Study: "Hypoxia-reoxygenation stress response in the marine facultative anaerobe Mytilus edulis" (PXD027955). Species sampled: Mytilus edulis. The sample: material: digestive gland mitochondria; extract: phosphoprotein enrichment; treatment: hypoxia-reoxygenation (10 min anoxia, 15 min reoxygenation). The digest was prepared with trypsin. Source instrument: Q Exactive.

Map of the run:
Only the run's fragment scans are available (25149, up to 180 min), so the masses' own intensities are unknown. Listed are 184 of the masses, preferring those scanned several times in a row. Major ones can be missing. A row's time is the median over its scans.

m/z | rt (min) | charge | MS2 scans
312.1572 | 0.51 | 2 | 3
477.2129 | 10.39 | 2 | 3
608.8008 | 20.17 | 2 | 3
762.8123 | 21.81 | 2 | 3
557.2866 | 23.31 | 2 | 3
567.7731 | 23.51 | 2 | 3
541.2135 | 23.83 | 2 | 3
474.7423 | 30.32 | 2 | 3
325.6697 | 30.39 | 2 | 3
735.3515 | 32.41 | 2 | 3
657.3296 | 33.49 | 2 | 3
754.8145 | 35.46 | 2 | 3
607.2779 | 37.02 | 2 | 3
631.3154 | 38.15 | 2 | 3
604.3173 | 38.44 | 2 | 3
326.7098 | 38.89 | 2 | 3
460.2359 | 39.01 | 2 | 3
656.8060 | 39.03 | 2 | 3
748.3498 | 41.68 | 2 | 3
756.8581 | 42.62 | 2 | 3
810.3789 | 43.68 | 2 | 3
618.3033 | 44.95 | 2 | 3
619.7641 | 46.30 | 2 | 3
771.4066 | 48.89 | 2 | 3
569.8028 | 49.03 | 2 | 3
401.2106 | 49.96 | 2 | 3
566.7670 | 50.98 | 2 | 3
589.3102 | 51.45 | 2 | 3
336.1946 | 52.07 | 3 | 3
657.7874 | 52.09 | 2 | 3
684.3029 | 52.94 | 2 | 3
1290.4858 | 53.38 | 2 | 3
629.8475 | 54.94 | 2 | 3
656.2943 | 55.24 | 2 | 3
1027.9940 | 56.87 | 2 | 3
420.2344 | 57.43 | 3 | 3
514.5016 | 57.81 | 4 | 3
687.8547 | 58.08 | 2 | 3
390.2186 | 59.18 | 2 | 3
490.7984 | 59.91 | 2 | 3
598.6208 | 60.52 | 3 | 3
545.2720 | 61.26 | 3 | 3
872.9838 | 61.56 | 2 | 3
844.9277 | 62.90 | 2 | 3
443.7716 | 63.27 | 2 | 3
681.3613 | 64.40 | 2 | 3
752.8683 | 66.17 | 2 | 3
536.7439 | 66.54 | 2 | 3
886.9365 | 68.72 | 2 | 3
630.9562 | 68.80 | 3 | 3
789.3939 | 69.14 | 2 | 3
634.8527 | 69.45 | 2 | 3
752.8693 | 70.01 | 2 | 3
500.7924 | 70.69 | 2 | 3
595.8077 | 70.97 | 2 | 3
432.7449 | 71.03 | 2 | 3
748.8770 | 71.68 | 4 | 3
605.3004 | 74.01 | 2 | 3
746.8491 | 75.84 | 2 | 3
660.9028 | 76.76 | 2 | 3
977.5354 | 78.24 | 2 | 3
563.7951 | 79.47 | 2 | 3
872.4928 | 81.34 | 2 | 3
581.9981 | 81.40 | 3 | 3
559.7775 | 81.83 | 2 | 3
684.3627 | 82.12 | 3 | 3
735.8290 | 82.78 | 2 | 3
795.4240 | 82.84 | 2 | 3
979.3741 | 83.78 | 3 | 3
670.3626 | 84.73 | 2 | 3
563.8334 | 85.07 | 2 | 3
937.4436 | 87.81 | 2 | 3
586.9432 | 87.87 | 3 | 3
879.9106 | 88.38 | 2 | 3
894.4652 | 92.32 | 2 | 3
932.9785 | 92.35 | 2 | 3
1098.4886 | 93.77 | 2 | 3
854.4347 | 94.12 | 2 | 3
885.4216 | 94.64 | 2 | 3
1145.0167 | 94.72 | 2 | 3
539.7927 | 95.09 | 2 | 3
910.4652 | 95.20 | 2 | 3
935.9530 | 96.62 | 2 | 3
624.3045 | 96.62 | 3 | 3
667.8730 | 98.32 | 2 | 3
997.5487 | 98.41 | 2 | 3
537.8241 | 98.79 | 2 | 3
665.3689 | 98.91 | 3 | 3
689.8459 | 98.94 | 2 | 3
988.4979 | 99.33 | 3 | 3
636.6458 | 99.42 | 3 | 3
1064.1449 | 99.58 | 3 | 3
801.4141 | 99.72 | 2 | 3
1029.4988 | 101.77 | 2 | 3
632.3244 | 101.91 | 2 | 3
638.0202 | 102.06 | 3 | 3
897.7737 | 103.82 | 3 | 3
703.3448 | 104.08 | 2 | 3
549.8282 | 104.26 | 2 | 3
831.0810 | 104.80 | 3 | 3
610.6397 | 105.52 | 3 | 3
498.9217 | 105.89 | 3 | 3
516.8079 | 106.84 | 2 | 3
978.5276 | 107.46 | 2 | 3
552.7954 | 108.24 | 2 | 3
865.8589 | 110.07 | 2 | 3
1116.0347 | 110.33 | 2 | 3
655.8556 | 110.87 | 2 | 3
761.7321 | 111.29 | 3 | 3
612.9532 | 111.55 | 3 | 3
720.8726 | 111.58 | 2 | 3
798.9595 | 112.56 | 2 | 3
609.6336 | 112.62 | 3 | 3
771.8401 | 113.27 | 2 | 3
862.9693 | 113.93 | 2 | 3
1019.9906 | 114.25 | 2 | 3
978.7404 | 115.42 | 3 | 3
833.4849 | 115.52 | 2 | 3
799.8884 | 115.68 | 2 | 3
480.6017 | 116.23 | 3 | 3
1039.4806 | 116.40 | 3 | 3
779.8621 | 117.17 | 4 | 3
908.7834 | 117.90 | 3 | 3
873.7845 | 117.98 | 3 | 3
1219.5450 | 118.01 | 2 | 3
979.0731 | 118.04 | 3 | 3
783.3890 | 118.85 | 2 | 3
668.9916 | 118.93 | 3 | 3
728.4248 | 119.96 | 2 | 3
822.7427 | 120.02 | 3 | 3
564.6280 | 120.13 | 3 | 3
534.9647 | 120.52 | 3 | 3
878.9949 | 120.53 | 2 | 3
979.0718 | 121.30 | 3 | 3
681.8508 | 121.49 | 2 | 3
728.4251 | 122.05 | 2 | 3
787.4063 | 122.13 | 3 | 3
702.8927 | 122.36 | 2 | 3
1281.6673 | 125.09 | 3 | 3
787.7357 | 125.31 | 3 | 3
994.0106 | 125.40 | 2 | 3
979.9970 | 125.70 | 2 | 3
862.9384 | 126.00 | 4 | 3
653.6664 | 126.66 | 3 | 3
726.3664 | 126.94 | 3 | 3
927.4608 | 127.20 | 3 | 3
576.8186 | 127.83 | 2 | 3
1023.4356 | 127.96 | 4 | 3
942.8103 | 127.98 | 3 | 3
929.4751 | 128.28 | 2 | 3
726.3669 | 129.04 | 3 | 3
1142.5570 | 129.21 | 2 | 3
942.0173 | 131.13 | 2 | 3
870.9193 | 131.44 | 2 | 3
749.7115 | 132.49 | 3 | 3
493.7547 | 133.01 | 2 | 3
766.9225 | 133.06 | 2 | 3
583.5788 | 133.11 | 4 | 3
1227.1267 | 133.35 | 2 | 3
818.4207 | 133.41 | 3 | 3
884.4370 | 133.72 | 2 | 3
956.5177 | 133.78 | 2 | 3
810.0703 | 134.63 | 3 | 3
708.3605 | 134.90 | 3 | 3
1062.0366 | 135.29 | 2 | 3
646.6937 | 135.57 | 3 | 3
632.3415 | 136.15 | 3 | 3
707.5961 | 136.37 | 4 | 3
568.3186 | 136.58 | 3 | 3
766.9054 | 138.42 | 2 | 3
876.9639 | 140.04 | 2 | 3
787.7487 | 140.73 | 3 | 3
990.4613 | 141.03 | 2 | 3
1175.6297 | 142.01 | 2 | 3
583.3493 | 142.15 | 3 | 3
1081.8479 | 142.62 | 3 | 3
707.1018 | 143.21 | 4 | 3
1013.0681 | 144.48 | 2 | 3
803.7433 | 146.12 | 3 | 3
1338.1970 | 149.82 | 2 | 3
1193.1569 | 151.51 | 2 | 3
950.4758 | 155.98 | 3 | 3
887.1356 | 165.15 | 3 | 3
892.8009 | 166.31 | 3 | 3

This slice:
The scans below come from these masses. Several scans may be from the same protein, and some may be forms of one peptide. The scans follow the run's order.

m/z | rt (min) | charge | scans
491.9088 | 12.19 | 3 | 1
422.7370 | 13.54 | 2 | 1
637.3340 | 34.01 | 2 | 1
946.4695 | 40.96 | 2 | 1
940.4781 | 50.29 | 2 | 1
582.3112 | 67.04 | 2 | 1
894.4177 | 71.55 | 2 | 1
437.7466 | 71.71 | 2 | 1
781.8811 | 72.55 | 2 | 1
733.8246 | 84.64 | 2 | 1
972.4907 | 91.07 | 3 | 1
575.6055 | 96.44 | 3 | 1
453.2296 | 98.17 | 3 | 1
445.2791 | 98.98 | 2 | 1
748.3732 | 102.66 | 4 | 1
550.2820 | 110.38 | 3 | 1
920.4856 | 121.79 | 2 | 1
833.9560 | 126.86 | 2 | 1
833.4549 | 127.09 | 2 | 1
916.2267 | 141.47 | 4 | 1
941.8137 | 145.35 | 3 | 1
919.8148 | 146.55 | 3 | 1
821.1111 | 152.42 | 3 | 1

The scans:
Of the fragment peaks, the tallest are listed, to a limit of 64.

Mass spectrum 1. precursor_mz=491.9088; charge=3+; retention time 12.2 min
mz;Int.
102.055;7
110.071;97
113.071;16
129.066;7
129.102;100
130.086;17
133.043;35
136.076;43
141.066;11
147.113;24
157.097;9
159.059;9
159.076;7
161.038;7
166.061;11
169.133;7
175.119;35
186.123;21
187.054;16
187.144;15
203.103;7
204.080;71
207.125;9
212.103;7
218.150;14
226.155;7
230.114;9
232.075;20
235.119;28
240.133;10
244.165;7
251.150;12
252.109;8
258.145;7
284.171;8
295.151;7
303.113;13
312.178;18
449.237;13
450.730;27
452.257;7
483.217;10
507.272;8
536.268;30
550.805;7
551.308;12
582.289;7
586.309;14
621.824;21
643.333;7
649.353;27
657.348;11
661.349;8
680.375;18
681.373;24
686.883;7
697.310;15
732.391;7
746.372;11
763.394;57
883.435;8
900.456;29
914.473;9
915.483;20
Best candidate: C[Carbamidomethyl]AAGTLHNLSHHR (near certain)
From: CTNNB1 (MEDL_30816, A0A8S3S9Q1)
Explained peaks: 110.071 is immonium H; 129.066 is int(AG); 133.043 is a1; 141.066 is int(GT-H2O); 159.076 is int(GT); 175.119 is y1; 204.080 is a2; 212.103 is int(AGT-H2O); 230.114 is int(AGT); 232.075 is b2; 251.150 is int(LH); 252.109 is int(HN); 295.151 is y2-NH3; 303.113 is b3; 312.178 is y2; 449.237 is y3; 450.730 is y7++; 507.272 is y8++; 536.268 is y4; 586.309 is y10++; 621.824 is y11++; 649.353 is y5; 657.348 is y12++; 746.372 is y6-NH3; 763.394 is y6; 883.435 is y7-NH3; 900.456 is y7

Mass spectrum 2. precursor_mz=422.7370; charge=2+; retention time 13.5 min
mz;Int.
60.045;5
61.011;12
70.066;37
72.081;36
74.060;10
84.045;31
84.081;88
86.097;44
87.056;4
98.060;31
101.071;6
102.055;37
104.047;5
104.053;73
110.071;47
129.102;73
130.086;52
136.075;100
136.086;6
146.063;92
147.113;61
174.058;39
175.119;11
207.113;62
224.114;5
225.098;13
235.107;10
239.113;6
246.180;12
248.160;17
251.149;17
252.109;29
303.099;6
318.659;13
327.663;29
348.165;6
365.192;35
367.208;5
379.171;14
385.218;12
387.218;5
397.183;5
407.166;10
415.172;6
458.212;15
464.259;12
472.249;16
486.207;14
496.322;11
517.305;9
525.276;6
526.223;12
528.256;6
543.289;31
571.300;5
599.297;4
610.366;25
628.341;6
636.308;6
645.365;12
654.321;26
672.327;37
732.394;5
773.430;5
Best candidate: AYNHLVK (near certain)
From: Carnitine O-acetyltransferase (MEDL_67264, A0A8S3VE65)
Explained peaks: 72.081 is immonium V; 84.081 is immonium K-NH3; 86.097 is immonium L/I; 87.056 is immonium N; 110.071 is immonium H; 129.102 is y1-H2O; 130.086 is y1-NH3; 136.075 is immonium Y; 147.113 is y1; 207.113 is a2; 235.107 is b2; 246.180 is y2; 365.192 is int(NHL); 387.218 is y6++; 415.172 is int(YNH); 458.212 is a4; 464.259 is int(NHLV); 486.207 is b4; 496.322 is y4; 528.256 is int(YNHL); 571.300 is a5; 599.297 is b5; 610.366 is y5; 773.430 is y6

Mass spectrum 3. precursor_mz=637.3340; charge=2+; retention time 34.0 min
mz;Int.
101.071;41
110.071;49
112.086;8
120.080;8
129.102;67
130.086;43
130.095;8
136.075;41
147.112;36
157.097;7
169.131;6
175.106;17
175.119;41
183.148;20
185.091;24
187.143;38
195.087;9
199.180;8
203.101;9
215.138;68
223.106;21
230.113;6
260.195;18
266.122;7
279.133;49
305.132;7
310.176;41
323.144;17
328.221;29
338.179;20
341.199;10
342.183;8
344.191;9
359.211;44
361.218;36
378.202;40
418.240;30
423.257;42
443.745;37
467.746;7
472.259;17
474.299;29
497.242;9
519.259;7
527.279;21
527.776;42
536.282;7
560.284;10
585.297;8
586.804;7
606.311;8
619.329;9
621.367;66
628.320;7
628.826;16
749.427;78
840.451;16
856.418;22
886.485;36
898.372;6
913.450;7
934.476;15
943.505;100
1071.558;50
Best candidate: TTQGHQFISVR (near certain)
From: GPAT3_4 (MEDL_2351, A0A8S3PYT2)
Explained peaks: 101.071 is immonium Q; 110.071 is immonium H; 112.086 is immonium R-NH3; 120.080 is immonium F; 175.106 is a2; 175.119 is y1; 185.091 is b2-H2O; 195.087 is int(GH); 203.101 is b2; 230.113 is int(TQ); 266.122 is int(HQ); 323.144 is int(QGH); 344.191 is y3-NH3; 361.218 is y3; 443.745 is y7++; 472.259 is y8++; 474.299 is y4; 527.279 is y9-H2O++; 527.776 is y9-NH3++; 536.282 is y9++; 586.804 is y10++; 621.367 is y5; 628.320 is parent-H2O++; 628.826 is parent-NH3++; 749.427 is y6; 886.485 is y7; 913.450 is b8; 943.505 is y8; 1071.558 is y9

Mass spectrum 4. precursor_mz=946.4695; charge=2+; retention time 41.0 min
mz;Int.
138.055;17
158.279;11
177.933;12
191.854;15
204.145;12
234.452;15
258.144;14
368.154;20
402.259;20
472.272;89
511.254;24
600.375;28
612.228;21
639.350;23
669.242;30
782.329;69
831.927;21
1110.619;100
Best candidate: TEHDEGLPAENVKPVEK (very likely)
From: Carnitine O-acetyltransferase (MEDL_67264, A0A8S3VE65)
Explained peaks: 258.144 is y2-H2O; 368.154 is b3; 472.272 is y4; 600.375 is y5; 612.228 is b5; 669.242 is b6; 782.329 is b7; 1110.619 is y10

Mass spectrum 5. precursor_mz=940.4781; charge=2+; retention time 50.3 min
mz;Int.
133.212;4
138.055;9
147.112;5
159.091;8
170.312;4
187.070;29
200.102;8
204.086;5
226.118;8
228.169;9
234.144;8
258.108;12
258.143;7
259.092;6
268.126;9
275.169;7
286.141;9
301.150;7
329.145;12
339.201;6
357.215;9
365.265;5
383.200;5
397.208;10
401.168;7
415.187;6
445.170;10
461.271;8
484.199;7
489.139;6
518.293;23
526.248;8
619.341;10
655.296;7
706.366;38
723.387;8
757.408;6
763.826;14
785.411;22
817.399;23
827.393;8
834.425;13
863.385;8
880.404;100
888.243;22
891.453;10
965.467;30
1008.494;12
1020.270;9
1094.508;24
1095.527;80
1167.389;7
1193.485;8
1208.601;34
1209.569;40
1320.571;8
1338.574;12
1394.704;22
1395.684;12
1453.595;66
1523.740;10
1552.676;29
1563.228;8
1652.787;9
Best candidate: VKEEWISKPQEEYSK (near certain)
From: GPAT3_4 (MEDL_2351, A0A8S3PYT2)
Explained peaks: 147.112 is y1; 159.091 is immonium W; 228.169 is b2; 234.144 is y2; 339.201 is b3-H2O; 357.215 is b3; 397.208 is y3; 445.170 is int(EEW); 484.199 is int(PQEE); 526.248 is y4; 655.296 is y5; 785.411 is b6; 863.385 is y7-NH3; 880.404 is y7; 1008.494 is y8; 1095.527 is y9; 1208.601 is y10; 1394.704 is y11; 1523.740 is y12; 1652.787 is y13

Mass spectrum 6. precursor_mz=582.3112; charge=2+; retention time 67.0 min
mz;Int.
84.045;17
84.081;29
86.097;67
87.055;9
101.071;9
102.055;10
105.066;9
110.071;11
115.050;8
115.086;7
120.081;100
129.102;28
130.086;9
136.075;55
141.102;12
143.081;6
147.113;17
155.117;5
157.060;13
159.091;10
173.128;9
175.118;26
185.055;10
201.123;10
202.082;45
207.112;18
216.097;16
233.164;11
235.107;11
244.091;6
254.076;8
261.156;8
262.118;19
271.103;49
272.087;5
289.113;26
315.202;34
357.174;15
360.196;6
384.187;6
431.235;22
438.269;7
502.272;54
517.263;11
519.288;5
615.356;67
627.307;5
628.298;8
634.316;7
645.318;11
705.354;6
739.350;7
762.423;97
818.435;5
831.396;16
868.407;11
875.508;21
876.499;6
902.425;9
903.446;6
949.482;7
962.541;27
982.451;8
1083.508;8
Best candidate: SNSLFLAANAR (near certain)
From: 4-hydroxybutyrate coenzyme A transferase (MEDL_55371, A0A8S3UIK1)
Explained peaks: 86.097 is immonium L/I; 87.055 is immonium N; 115.086 is int(AA-CO); 120.081 is immonium F; 143.081 is int(AA); 173.128 is int(SL-CO); 175.118 is y1; 185.055 is b2-NH3; 201.123 is int(SL); 202.082 is b2; 271.103 is b3-H2O; 272.087 is b3-NH3; 289.113 is b3; 360.196 is y3; 384.187 is b4-H2O; 431.235 is y4; 502.272 is y5; 615.356 is y6; 645.318 is b6-NH3; 762.423 is y7; 875.508 is y8; 962.541 is y9

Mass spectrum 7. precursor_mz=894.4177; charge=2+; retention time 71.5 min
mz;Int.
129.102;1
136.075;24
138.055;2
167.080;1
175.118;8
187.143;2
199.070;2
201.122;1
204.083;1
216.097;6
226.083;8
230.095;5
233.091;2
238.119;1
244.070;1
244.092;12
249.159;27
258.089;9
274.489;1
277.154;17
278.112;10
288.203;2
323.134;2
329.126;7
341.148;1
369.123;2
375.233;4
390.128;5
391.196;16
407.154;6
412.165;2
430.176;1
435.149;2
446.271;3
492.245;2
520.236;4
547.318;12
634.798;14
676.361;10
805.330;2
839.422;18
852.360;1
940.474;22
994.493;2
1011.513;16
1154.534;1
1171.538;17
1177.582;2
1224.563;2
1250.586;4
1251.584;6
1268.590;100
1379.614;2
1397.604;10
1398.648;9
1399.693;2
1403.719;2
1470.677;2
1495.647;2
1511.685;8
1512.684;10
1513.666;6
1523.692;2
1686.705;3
Best candidate: LYNEPC[Carbamidomethyl]ATYETASLR (near certain)
From: Carnitine O-acetyltransferase (MEDL_67264, A0A8S3VE65)
Explained peaks: 136.075 is immonium Y; 175.118 is y1; 201.122 is int(SL); 216.097 is int(NE-CO); 226.083 is int(NE-H2O); 230.095 is int(PC[Carbamidomethyl]-CO); 244.092 is int(NE); 249.159 is a2; 258.089 is int(PC[Carbamidomethyl]); 277.154 is b2; 278.112 is int(YN); 288.203 is y2; 329.126 is int(PC[Carbamidomethyl]A); 375.233 is y3; 391.196 is b3; 407.154 is int(YNE); 430.176 is int(PC[Carbamidomethyl]AT); 446.271 is y4; 492.245 is a4; 520.236 is b4; 547.318 is y5; 634.798 is y11++; 676.361 is y6; 839.422 is y7; 940.474 is y8; 1011.513 is y9; 1171.538 is y10; 1250.586 is y11-H2O; 1251.584 is y11-H2O isotope; 1268.590 is y11; 1379.614 is y12-H2O; 1511.685 is y13; 1512.684 is y13 isotope

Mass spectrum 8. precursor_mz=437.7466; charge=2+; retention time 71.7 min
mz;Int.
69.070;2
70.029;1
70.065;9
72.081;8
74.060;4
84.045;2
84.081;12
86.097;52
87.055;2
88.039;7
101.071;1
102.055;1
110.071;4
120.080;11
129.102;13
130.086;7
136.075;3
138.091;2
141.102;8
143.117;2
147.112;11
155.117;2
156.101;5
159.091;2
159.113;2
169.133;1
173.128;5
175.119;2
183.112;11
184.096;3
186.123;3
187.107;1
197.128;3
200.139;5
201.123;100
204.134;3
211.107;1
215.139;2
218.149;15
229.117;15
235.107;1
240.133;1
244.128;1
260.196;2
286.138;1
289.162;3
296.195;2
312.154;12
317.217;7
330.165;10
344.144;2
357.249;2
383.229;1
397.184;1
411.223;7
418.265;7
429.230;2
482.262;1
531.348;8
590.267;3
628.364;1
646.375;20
Best candidate: DLDLTVAK (near certain)
From: Carnitine O-acetyltransferase (MEDL_67264, A0A8S3VE65)
Explained peaks: 72.081 is immonium V; 74.060 is immonium T; 84.081 is immonium K-NH3; 86.097 is immonium L/I; 88.039 is a1; 129.102 is y1-H2O; 130.086 is y1-NH3; 147.112 is y1; 197.128 is int(LT-H2O); 200.139 is y2-H2O; 201.123 is a2; 211.107 is b2-H2O; 215.139 is int(LT); 218.149 is y2; 229.117 is b2; 312.154 is int(DLT-H2O); 317.217 is y3; 330.165 is int(DLT); 344.144 is b3; 418.265 is y4; 429.230 is parent-NH3++; 531.348 is y5; 628.364 is y6-H2O; 646.375 is y6

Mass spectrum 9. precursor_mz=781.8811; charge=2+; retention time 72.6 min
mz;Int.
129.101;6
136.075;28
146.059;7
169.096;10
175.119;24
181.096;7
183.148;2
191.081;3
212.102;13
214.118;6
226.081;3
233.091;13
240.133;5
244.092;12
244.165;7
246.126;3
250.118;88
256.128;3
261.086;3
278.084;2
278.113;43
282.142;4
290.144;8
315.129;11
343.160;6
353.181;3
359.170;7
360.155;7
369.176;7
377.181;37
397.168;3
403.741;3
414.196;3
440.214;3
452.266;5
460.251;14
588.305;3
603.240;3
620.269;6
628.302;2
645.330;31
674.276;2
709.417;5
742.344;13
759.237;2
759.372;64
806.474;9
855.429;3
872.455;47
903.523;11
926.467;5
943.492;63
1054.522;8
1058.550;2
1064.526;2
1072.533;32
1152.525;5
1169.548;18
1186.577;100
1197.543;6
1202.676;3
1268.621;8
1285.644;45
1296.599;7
Best candidate: NYVNEAINGQGIDR (near certain)
From: Carnitine O-acetyltransferase (MEDL_67264, A0A8S3VE65)
Explained peaks: 136.075 is immonium Y; 175.119 is y1; 214.118 is int(VN); 226.081 is int(NE-H2O); 244.092 is int(NE); 250.118 is a2; 261.086 is b2-NH3; 278.113 is b2; 290.144 is y2; 315.129 is int(NEA); 343.160 is int(VNE); 359.170 is b3-H2O; 360.155 is b3-NH3; 377.181 is b3; 414.196 is int(VNEA); 460.251 is y4; 588.305 is y5; 603.240 is b5-NH3; 620.269 is b5; 628.302 is y6-NH3; 645.330 is y6; 674.276 is b6-NH3; 742.344 is y7-NH3; 759.372 is y7; 855.429 is y8-NH3; 872.455 is y8; 926.467 is y9-NH3; 943.492 is y9; 1054.522 is y10-H2O; 1072.533 is y10; 1169.548 is y11-NH3; 1186.577 is y11; 1268.621 is y12-NH3; 1285.644 is y12

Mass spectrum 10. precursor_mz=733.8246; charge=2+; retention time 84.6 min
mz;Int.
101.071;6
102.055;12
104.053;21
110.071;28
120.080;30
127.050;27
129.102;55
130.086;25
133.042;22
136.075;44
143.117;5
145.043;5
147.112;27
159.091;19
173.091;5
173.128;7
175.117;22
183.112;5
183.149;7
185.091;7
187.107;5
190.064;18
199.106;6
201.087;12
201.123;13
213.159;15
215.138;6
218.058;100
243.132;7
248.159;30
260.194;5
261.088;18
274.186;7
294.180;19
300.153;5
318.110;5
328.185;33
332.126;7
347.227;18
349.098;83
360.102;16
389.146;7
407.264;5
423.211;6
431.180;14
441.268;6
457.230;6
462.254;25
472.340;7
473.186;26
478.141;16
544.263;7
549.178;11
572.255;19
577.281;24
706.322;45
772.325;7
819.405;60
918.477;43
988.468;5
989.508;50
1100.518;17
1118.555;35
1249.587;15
Best candidate: C[Carbamidomethyl]GMEAVIEDDVTK (very likely)
From: GPAT3_4 (MEDL_2351, A0A8S3PYT2)
Explained peaks: 102.055 is immonium E; 104.053 is immonium M; 129.102 is y1-H2O; 130.086 is y1-NH3; 133.042 is a1; 147.112 is y1; 173.091 is int(EA-CO); 173.128 is int(VT-CO); 183.112 is int(VT-H2O); 190.064 is a2; 201.087 is int(EA); 201.123 is int(VT); 213.159 is int(VI); 215.138 is int(IE-CO); 218.058 is b2; 243.132 is int(IE); 248.159 is y2; 261.088 is int(ME); 300.153 is int(EAV); 318.110 is int(GME); 332.126 is int(MEA); 347.227 is y3; 349.098 is b3; 360.102 is int(EDD); 389.146 is int(GMEA); 457.230 is int(VIED); 462.254 is y4; 473.186 is int(IEDD); 478.141 is b4; 549.178 is b5; 577.281 is y5; 706.322 is y6; 819.405 is y7; 918.477 is y8; 989.508 is y9; 1118.555 is y10; 1249.587 is y11

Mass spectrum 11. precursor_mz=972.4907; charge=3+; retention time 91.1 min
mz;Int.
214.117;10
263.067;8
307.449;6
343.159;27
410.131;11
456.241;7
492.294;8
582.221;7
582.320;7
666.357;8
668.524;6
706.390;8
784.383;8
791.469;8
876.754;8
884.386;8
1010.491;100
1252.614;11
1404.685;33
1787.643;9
Best candidate: NVELLHIHTEGPGTYNKPEYEGIFR picked at isotope +2 (very likely)
From: 4-hydroxybutyrate coenzyme A transferase (MEDL_55371, A0A8S3UIK1)
Explained peaks: 214.117 is b2; 343.159 is b3; 456.241 is b4; 492.294 is y4; 706.390 is b6; 784.383 is y6; 1010.491 is y8; 1252.614 is y10

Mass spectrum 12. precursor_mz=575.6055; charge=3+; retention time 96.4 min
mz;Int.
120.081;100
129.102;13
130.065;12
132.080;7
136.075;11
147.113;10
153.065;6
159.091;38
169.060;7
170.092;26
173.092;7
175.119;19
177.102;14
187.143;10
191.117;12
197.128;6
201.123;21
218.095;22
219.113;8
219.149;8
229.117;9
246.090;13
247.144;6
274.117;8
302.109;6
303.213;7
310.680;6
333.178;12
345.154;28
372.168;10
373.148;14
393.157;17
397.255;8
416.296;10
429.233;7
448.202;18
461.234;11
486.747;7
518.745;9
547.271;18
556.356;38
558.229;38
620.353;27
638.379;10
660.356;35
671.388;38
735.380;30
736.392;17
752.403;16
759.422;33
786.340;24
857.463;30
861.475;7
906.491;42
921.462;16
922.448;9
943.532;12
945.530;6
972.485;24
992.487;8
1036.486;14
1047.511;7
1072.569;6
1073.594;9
Best candidate: QGGFADLDWDGM[Oxidation]LKR (near certain)
From: GPAT3_4 (MEDL_2351, A0A8S3PYT2)
Explained peaks: 120.081 is immonium F; 159.091 is immonium W; 169.060 is b2-NH3; 175.119 is y1; 303.213 is y2; 310.680 is y5++; 372.168 is b4-H2O; 373.148 is b4-NH3; 416.296 is y3; 429.233 is y7-CH4SO++; 461.234 is y7++; 486.747 is y8-CH4SO++; 518.745 is y8++; 556.356 is y5-CH4SO; 558.229 is b6-H2O; 620.353 is y5; 735.380 is y6; 786.340 is b8-H2O; 857.463 is y7-CH4SO; 921.462 is y7; 972.485 is y8-CH4SO; 1036.486 is y8
Another precursor seems to contribute: NMFVLVDADK, 2+, precursor 576.29. Ions: 147.113 is y1; 246.090 is b2; 333.178 is y3; 393.157 is b3; 448.202 is y4; 547.271 is y5; 660.356 is y6; 759.422 is y7; 906.491 is y8

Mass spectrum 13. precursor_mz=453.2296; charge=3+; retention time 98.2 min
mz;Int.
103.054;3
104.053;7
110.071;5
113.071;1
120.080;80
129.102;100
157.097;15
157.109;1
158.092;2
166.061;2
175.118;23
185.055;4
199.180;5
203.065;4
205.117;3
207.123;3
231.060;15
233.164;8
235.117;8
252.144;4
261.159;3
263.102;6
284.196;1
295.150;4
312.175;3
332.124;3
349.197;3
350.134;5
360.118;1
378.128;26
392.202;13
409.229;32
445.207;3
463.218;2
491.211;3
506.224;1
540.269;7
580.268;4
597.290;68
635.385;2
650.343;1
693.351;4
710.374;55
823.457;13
Best candidate: no peptide assigned

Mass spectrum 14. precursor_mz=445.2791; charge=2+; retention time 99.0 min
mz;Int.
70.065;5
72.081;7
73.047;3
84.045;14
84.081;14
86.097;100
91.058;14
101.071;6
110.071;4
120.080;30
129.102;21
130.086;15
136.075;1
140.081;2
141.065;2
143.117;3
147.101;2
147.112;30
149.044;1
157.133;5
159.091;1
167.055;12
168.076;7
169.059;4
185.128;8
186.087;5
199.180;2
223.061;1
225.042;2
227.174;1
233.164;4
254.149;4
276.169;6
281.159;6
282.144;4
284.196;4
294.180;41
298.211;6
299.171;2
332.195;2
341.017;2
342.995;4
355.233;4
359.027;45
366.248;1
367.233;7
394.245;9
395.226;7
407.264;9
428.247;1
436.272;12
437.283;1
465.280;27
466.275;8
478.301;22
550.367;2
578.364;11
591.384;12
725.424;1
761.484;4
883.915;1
Best candidate: QGLLAIFK (near certain)
From: CTNNB1 (MEDL_30816, A0A8S3S9Q1)
Explained peaks: 84.045 is immonium Q-NH3; 84.081 is immonium K-NH3; 86.097 is immonium L/I; 101.071 is a1; 120.080 is immonium F; 129.102 is y1-H2O; 130.086 is y1-NH3; 147.112 is y1; 157.133 is int(LA-CO); 168.076 is b2-H2O; 169.059 is b2-NH3; 185.128 is int(LA); 186.087 is b2; 199.180 is int(LL-CO); 227.174 is int(LL); 276.169 is y2-H2O; 281.159 is b3-H2O; 282.144 is b3-NH3; 284.196 is int(GLL); 294.180 is y2; 298.211 is int(LLA); 299.171 is b3; 332.195 is int(AIF); 355.233 is int(GLLA); 394.245 is b4-H2O; 395.226 is b4-NH3; 407.264 is y3; 436.272 is parent-H2O++; 465.280 is b5-H2O; 478.301 is y4; 578.364 is b6-H2O; 591.384 is y5; 761.484 is y7

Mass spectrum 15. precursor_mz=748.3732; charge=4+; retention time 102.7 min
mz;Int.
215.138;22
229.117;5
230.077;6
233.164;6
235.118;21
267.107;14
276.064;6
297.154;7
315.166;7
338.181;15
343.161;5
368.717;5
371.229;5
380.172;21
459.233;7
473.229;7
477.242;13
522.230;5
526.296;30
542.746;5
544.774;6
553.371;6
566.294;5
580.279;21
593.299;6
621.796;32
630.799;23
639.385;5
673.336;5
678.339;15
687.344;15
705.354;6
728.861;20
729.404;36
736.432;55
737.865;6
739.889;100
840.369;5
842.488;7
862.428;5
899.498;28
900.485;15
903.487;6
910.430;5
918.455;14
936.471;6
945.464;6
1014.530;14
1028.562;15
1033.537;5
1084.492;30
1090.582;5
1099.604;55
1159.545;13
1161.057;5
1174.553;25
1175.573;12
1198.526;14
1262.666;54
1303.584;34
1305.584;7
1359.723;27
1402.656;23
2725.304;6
Best candidate: TIGDGIIHQSHVDTIVEC[Carbamidomethyl]DYPLHELK picked at isotope +1 (very likely)
From: 4-hydroxybutyrate coenzyme A transferase (MEDL_55371, A0A8S3UIK1)
Explained peaks: 215.138 is b2; 230.077 is int(GDG); 343.161 is int(IGDG); 368.717 is y6++; 371.229 is y3-H2O; 477.242 is int(PLHE); 526.296 is y4; 639.385 is y5; 678.339 is b13-H2O++; 687.344 is b13++; 728.861 is b14-H2O++; 736.432 is y6; 737.865 is b14++; 899.498 is y7; 918.455 is b9-NH3; 1014.530 is y8; 1174.553 is y9; 1303.584 is y10; 1402.656 is y11

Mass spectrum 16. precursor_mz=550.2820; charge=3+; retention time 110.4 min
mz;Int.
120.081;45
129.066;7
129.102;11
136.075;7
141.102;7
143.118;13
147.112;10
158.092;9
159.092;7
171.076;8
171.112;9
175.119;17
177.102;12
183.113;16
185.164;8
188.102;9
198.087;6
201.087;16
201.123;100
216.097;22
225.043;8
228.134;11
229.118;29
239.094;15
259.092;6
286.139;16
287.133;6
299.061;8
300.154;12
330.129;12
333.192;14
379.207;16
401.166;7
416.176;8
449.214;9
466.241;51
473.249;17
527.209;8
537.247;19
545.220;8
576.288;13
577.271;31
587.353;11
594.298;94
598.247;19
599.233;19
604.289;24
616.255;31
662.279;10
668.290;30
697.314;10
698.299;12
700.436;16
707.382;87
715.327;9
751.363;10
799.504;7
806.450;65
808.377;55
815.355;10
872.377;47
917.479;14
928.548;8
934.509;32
Best candidate: NTAEEAVQVIQSGFR (near certain)
From: 4-hydroxybutyrate coenzyme A transferase (MEDL_55371, A0A8S3UIK1)
Explained peaks: 120.081 is immonium F; 143.118 is int(AV-CO); 158.092 is y1-NH3; 171.112 is int(AV); 175.119 is y1; 188.102 is a2; 198.087 is b2-H2O; 201.087 is int(AE); 216.097 is b2; 228.134 is int(VQ); 259.092 is int(EE); 287.133 is b3; 300.154 is int(EAV); 330.129 is int(AEE); 379.207 is y3; 401.166 is int(AEEA); 416.176 is b4; 449.214 is y4-NH3; 466.241 is y4; 527.209 is b5-H2O; 545.220 is b5; 576.288 is y5-H2O; 577.271 is y5-NH3; 594.298 is y5; 598.247 is b6-H2O; 599.233 is b6-NH3; 616.255 is b6; 697.314 is b7-H2O; 698.299 is b7-NH3; 707.382 is y6; 715.327 is b7; 806.450 is y7; 917.479 is y8-NH3; 934.509 is y8
Another precursor seems to contribute: DLGFMGM[Oxidation]WK, 2+, precursor 550.75. Ions: 147.112 is y1; 229.118 is b2; 286.139 is b3; 333.192 is y2; 537.247 is y4; 668.290 is y5; 815.355 is y6; 872.377 is y7

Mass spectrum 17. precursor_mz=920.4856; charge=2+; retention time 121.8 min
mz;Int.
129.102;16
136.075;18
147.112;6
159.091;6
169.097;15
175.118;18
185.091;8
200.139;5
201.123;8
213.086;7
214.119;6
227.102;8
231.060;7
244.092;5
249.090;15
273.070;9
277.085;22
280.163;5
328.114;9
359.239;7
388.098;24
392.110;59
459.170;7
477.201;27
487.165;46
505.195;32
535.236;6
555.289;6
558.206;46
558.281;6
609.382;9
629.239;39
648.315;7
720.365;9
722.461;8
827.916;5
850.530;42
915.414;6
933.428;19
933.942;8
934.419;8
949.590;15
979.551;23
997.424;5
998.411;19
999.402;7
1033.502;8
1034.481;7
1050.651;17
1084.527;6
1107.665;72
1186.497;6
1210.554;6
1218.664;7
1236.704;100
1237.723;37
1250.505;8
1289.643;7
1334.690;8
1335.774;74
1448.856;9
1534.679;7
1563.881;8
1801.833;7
Best candidate: M[Oxidation]EDIVEGTVGALHILAR (near certain)
From: CTNNB1 (MEDL_30816, A0A8S3S9Q1)
Explained peaks: 175.118 is y1; 201.123 is int(TV); 213.086 is b2-CH4SO; 249.090 is a2; 277.085 is b2; 328.114 is b3-CH4SO; 359.239 is y3; 392.110 is b3; 477.201 is a4; 505.195 is b4; 609.382 is y5; 722.461 is y6; 850.530 is y8; 949.590 is y9; 1107.665 is y11; 1236.704 is y12; 1335.774 is y13; 1448.856 is y14; 1563.881 is y15

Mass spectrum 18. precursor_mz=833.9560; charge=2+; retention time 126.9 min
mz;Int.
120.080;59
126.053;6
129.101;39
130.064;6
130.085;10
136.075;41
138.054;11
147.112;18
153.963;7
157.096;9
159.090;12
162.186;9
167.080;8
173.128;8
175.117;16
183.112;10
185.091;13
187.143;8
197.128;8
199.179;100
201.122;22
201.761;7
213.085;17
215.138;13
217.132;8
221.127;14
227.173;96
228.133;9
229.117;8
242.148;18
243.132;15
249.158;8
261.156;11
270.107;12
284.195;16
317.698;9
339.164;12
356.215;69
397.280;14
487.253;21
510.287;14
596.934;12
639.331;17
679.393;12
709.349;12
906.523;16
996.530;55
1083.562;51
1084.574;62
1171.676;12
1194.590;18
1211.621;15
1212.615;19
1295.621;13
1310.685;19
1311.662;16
Best candidate: LLEVQSPFLESYLK picked at isotope +1 (near certain)
From: NUP155 (MEDL_51359, A0A8S3TY59)
Explained peaks: 120.080 is immonium F; 129.101 is y1-H2O; 130.085 is y1-NH3; 136.075 is immonium Y; 147.112 is y1; 157.096 is int(SP-CO); 167.080 is int(SP-H2O); 185.091 is int(SP); 199.179 is a2; 201.122 is int(EV-CO); 215.138 is int(LE-CO); 227.173 is b2; 228.133 is int(VQ); 229.117 is int(EV); 243.132 is int(LE); 261.156 is int(FL); 356.215 is b3; 487.253 is int(PFLE); 510.287 is y4; 639.331 is y5; 996.530 is y8; 1083.562 is y9; 1084.574 is y9 isotope; 1194.590 is y10-NH3; 1211.621 is y10; 1212.615 is y10 isotope; 1310.685 is y11

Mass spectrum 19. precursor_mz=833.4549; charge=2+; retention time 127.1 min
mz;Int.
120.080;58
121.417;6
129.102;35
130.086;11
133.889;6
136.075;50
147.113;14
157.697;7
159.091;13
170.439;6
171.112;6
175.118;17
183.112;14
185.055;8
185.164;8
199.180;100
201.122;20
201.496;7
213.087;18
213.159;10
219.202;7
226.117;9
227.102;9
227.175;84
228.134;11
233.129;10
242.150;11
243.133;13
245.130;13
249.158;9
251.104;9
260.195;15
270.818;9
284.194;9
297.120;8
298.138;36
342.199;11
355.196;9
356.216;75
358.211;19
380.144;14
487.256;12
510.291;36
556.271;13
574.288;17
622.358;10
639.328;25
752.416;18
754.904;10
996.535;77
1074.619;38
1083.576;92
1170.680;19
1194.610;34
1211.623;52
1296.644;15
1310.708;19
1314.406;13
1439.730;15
Best candidate: LLEVQSPFLESYLK (near certain)
From: NUP155 (MEDL_51359, A0A8S3TY59)
Explained peaks: 120.080 is immonium F; 129.102 is y1-H2O; 130.086 is y1-NH3; 136.075 is immonium Y; 147.113 is y1; 199.180 is a2; 227.175 is b2; 228.134 is int(VQ); 243.133 is int(LE); 245.130 is int(PF); 251.104 is int(SY); 260.195 is y2; 342.199 is int(LEV); 356.216 is b3; 358.211 is int(PFL); 380.144 is int(ESY); 487.256 is int(PFLE); 510.291 is y4; 574.288 is int(PFLES); 639.328 is y5; 752.416 is y6; 996.535 is y8; 1083.576 is y9; 1194.610 is y10-NH3; 1211.623 is y10; 1310.708 is y11; 1439.730 is y12

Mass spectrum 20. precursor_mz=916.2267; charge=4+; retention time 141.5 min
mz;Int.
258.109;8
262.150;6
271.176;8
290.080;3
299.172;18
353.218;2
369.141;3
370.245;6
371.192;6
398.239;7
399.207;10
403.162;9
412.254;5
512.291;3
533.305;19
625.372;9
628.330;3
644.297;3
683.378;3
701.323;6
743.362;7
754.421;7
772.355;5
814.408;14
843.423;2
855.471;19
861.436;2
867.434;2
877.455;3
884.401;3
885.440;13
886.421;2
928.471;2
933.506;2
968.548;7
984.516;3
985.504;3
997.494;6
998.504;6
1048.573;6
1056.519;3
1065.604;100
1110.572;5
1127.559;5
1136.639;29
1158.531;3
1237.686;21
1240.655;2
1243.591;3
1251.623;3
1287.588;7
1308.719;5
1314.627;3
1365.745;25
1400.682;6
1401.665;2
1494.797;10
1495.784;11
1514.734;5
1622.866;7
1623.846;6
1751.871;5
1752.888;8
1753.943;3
Best candidate: VAAGVLC[Carbamidomethyl]ELAADKEGAELIEQEGATAPLTELLHSR (near certain)
From: CTNNB1 (MEDL_30816, A0A8S3S9Q1)
Explained peaks: 258.109 is int(EQ); 262.150 is y2; 271.176 is a4; 290.080 is int(C[Carbamidomethyl]E); 299.172 is b4; 370.245 is a5; 371.192 is int(IEQ); 398.239 is b5; 399.207 is y3; 403.162 is int(LC[Carbamidomethyl]E); 512.291 is y4; 533.305 is y9++; 625.372 is y5; 683.378 is y13++; 754.421 is y6; 855.471 is y7; 867.434 is y16-H2O++; 968.548 is y8; 984.516 is b10; 1048.573 is y9-NH3; 1065.604 is y9; 1136.639 is y10; 1237.686 is y11; 1308.719 is y12; 1365.745 is y13; 1494.797 is y14; 1622.866 is y15; 1623.846 is b32-NH3++; 1751.871 is y16; 1752.888 is y16 isotope

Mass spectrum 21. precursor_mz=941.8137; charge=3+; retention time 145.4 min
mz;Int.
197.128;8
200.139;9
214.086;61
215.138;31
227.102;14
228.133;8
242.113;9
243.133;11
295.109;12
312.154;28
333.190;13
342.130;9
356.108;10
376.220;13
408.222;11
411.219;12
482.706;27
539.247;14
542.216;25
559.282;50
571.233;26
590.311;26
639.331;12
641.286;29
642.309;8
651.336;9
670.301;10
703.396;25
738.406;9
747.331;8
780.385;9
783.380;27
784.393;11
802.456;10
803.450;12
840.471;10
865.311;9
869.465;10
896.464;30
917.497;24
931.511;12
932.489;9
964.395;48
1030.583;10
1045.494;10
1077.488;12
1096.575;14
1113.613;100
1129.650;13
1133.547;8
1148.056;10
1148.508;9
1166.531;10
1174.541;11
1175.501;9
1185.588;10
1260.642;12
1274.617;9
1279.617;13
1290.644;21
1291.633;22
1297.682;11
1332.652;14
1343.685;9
Best candidate: EIFDSEIQKELLVLEEQEGSVNFK (very likely)
From: GTPase-activating Rap/Ran-GAP domain-like protein 3 (MEDL_44559, A0A8S3TE90)
Explained peaks: 215.138 is a2; 243.133 is b2; 408.222 is y3; 651.336 is y6; 780.385 is y7; 931.511 is y16++; 1148.508 is y10-H2O; 1166.531 is y10; 1279.617 is y11; 1332.652 is b11

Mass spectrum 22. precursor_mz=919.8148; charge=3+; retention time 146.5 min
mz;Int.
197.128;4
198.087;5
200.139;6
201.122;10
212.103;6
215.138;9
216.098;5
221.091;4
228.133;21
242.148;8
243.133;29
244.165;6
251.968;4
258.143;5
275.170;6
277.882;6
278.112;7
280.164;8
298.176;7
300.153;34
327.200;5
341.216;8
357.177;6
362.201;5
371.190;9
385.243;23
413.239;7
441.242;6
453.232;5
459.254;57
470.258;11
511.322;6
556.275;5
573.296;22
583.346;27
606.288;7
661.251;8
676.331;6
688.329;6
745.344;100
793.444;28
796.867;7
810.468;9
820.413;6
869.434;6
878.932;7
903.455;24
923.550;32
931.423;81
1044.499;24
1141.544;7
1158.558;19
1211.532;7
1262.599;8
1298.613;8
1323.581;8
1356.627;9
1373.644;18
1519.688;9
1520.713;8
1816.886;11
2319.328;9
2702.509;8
Best candidate: LEGIAVLNIPSIYGGTNLWGDNPSQK picked at isotope +1 (near certain)
From: Diacylglycerol kinase (MEDL_44632, A0A8S3TDQ1)
Explained peaks: 198.087 is int(TN-H2O); 200.139 is int(LN-CO); 201.122 is int(SI); 212.103 is int(NP); 215.138 is a2; 216.098 is int(TN); 221.091 is int(YG); 228.133 is int(LN); 242.148 is int(GIA); 243.133 is b2; 258.143 is y2-NH3; 275.170 is y2; 278.112 is int(YGG); 280.164 is int(IPS-H2O); 298.176 is int(IPS); 300.153 is b3; 327.200 is int(VLN); 341.216 is int(LNI); 362.201 is y3; 371.190 is int(EGIA); 385.243 is a4; 413.239 is b4; 441.242 is y4-H2O; 459.254 is y4; 556.275 is y5-NH3; 573.296 is y5; 583.346 is b6; 688.329 is y6; 745.344 is y7; 793.444 is b8-NH3; 810.468 is b8; 923.550 is b9; 931.423 is y8; 1044.499 is y9; 1158.558 is y10; 1298.613 is y12-H2O; 1356.627 is y13-NH3; 1373.644 is y13; 1519.688 is y14-NH3

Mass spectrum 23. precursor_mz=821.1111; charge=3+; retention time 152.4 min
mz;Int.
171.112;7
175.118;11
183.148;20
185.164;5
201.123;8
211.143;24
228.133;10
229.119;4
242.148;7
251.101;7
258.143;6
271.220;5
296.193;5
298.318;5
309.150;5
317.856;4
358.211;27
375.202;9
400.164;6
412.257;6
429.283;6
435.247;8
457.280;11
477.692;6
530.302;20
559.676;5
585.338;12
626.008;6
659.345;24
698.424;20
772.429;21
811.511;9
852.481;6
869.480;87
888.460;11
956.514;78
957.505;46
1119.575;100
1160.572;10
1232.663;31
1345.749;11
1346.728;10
Best candidate: GLSC[Carbamidomethyl]IPLFVQLLYSPIENIQR picked at isotope +1 (toss-up); else GLSC[Carbamidomethyl]IPLFVQ[Deamidated]LLYSPIENIQR (toss-up)
Deamidation and a 13C precursor both add about 1 Da.
From: CTNNB1 (MEDL_30816, A0A8S3S9Q1)
Explained peaks for the leading candidate: 171.112 is b2; 175.118 is y1; 183.148 is int(IP-CO); 201.123 is int(LS); 211.143 is int(IP); 228.133 is int(VQ); 242.148 is int(QL); 251.101 is int(YS); 258.143 is b3; 358.211 is int(PLF); 375.202 is int(FVQ); 400.164 is b4-H2O; 435.247 is y7++; 457.280 is int(PLFV); 530.302 is y4; 585.338 is int(PLFVQ); 659.345 is y5; 698.424 is int(PLFVQL); 772.429 is y6; 869.480 is y7; 888.460 is b8; 956.514 is y8; 1119.575 is y9; 1232.663 is y10; 1345.749 is y11

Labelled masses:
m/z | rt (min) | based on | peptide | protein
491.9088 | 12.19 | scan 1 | C[Carbamidomethyl]AAGTLHNLSHHR | CTNNB1 (A0A8S3S9Q1)
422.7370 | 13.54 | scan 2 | AYNHLVK | Carnitine O-acetyltransferase (A0A8S3VE65)
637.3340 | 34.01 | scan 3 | TTQGHQFISVR | GPAT3_4 (A0A8S3PYT2)
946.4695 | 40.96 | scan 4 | TEHDEGLPAENVKPVEK | Carnitine O-acetyltransferase (A0A8S3VE65)
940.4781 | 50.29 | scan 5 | VKEEWISKPQEEYSK | GPAT3_4 (A0A8S3PYT2)
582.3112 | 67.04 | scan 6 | SNSLFLAANAR | 4-hydroxybutyrate coenzyme A transferase (A0A8S3UIK1)
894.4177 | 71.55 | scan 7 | LYNEPC[Carbamidomethyl]ATYETASLR | Carnitine O-acetyltransferase (A0A8S3VE65)
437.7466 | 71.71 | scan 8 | DLDLTVAK | Carnitine O-acetyltransferase (A0A8S3VE65)
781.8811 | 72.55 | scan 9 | NYVNEAINGQGIDR | Carnitine O-acetyltransferase (A0A8S3VE65)
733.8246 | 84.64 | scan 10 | C[Carbamidomethyl]GMEAVIEDDVTK | GPAT3_4 (A0A8S3PYT2)
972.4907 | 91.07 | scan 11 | NVELLHIHTEGPGTYNKPEYEGIFR picked at isotope +2 | 4-hydroxybutyrate coenzyme A transferase (A0A8S3UIK1)
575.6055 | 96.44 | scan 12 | QGGFADLDWDGM[Oxidation]LKR | GPAT3_4 (A0A8S3PYT2)
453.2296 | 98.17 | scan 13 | unlabelled | -
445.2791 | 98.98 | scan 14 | QGLLAIFK | CTNNB1 (A0A8S3S9Q1)
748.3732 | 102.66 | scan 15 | TIGDGIIHQSHVDTIVEC[Carbamidomethyl]DYPLHELK picked at isotope +1 | 4-hydroxybutyrate coenzyme A transferase (A0A8S3UIK1)
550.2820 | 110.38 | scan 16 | NTAEEAVQVIQSGFR | 4-hydroxybutyrate coenzyme A transferase (A0A8S3UIK1)
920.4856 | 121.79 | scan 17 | M[Oxidation]EDIVEGTVGALHILAR | CTNNB1 (A0A8S3S9Q1)
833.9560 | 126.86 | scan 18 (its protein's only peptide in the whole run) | LLEVQSPFLESYLK picked at isotope +1 | NUP155 (A0A8S3TY59) (rests on one peptide)
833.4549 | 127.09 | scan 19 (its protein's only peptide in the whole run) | LLEVQSPFLESYLK | NUP155 (A0A8S3TY59) (rests on one peptide)
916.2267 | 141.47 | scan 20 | VAAGVLC[Carbamidomethyl]ELAADKEGAELIEQEGATAPLTELLHSR | CTNNB1 (A0A8S3S9Q1)
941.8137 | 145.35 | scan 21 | EIFDSEIQKELLVLEEQEGSVNFK | GTPase-activating Rap/Ran-GAP domain-like protein 3 (A0A8S3TE90)
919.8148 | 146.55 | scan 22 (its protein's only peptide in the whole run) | LEGIAVLNIPSIYGGTNLWGDNPSQK picked at isotope +1 | Diacylglycerol kinase (A0A8S3TDQ1) (rests on one peptide)
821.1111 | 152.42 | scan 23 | GLSC[Carbamidomethyl]IPLFVQLLYSPIENIQR picked at isotope +1 (uncertain) | CTNNB1 (A0A8S3S9Q1)

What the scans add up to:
- Scans 1, 14, 17, 20 and 23: 5 peptides of CTNNB1 (MEDL_30816, A0A8S3S9Q1). These scans cover residues 94-114, 449-465 and 475-530 of its 686 residues.
- Scans 2, 4, 7, 8 and 9: 5 peptides of Carnitine O-acetyltransferase (MEDL_67264, A0A8S3VE65). These scans cover residues 210-216, 311-327, 353-360, 391-405 and 452-465 of its 573 residues.
- Scans 3, 5, 10 and 12: 4 peptides of GPAT3_4 (MEDL_2351, A0A8S3PYT2). These scans cover residues 121-133, 149-159, 412-426 and 429-443 of its 448 residues.
- Scans 6, 11, 15 and 16: 4 peptides of 4-hydroxybutyrate coenzyme A transferase (MEDL_55371, A0A8S3UIK1). These scans cover residues 34-48, 76-111 and 186-211 of its 461 residues.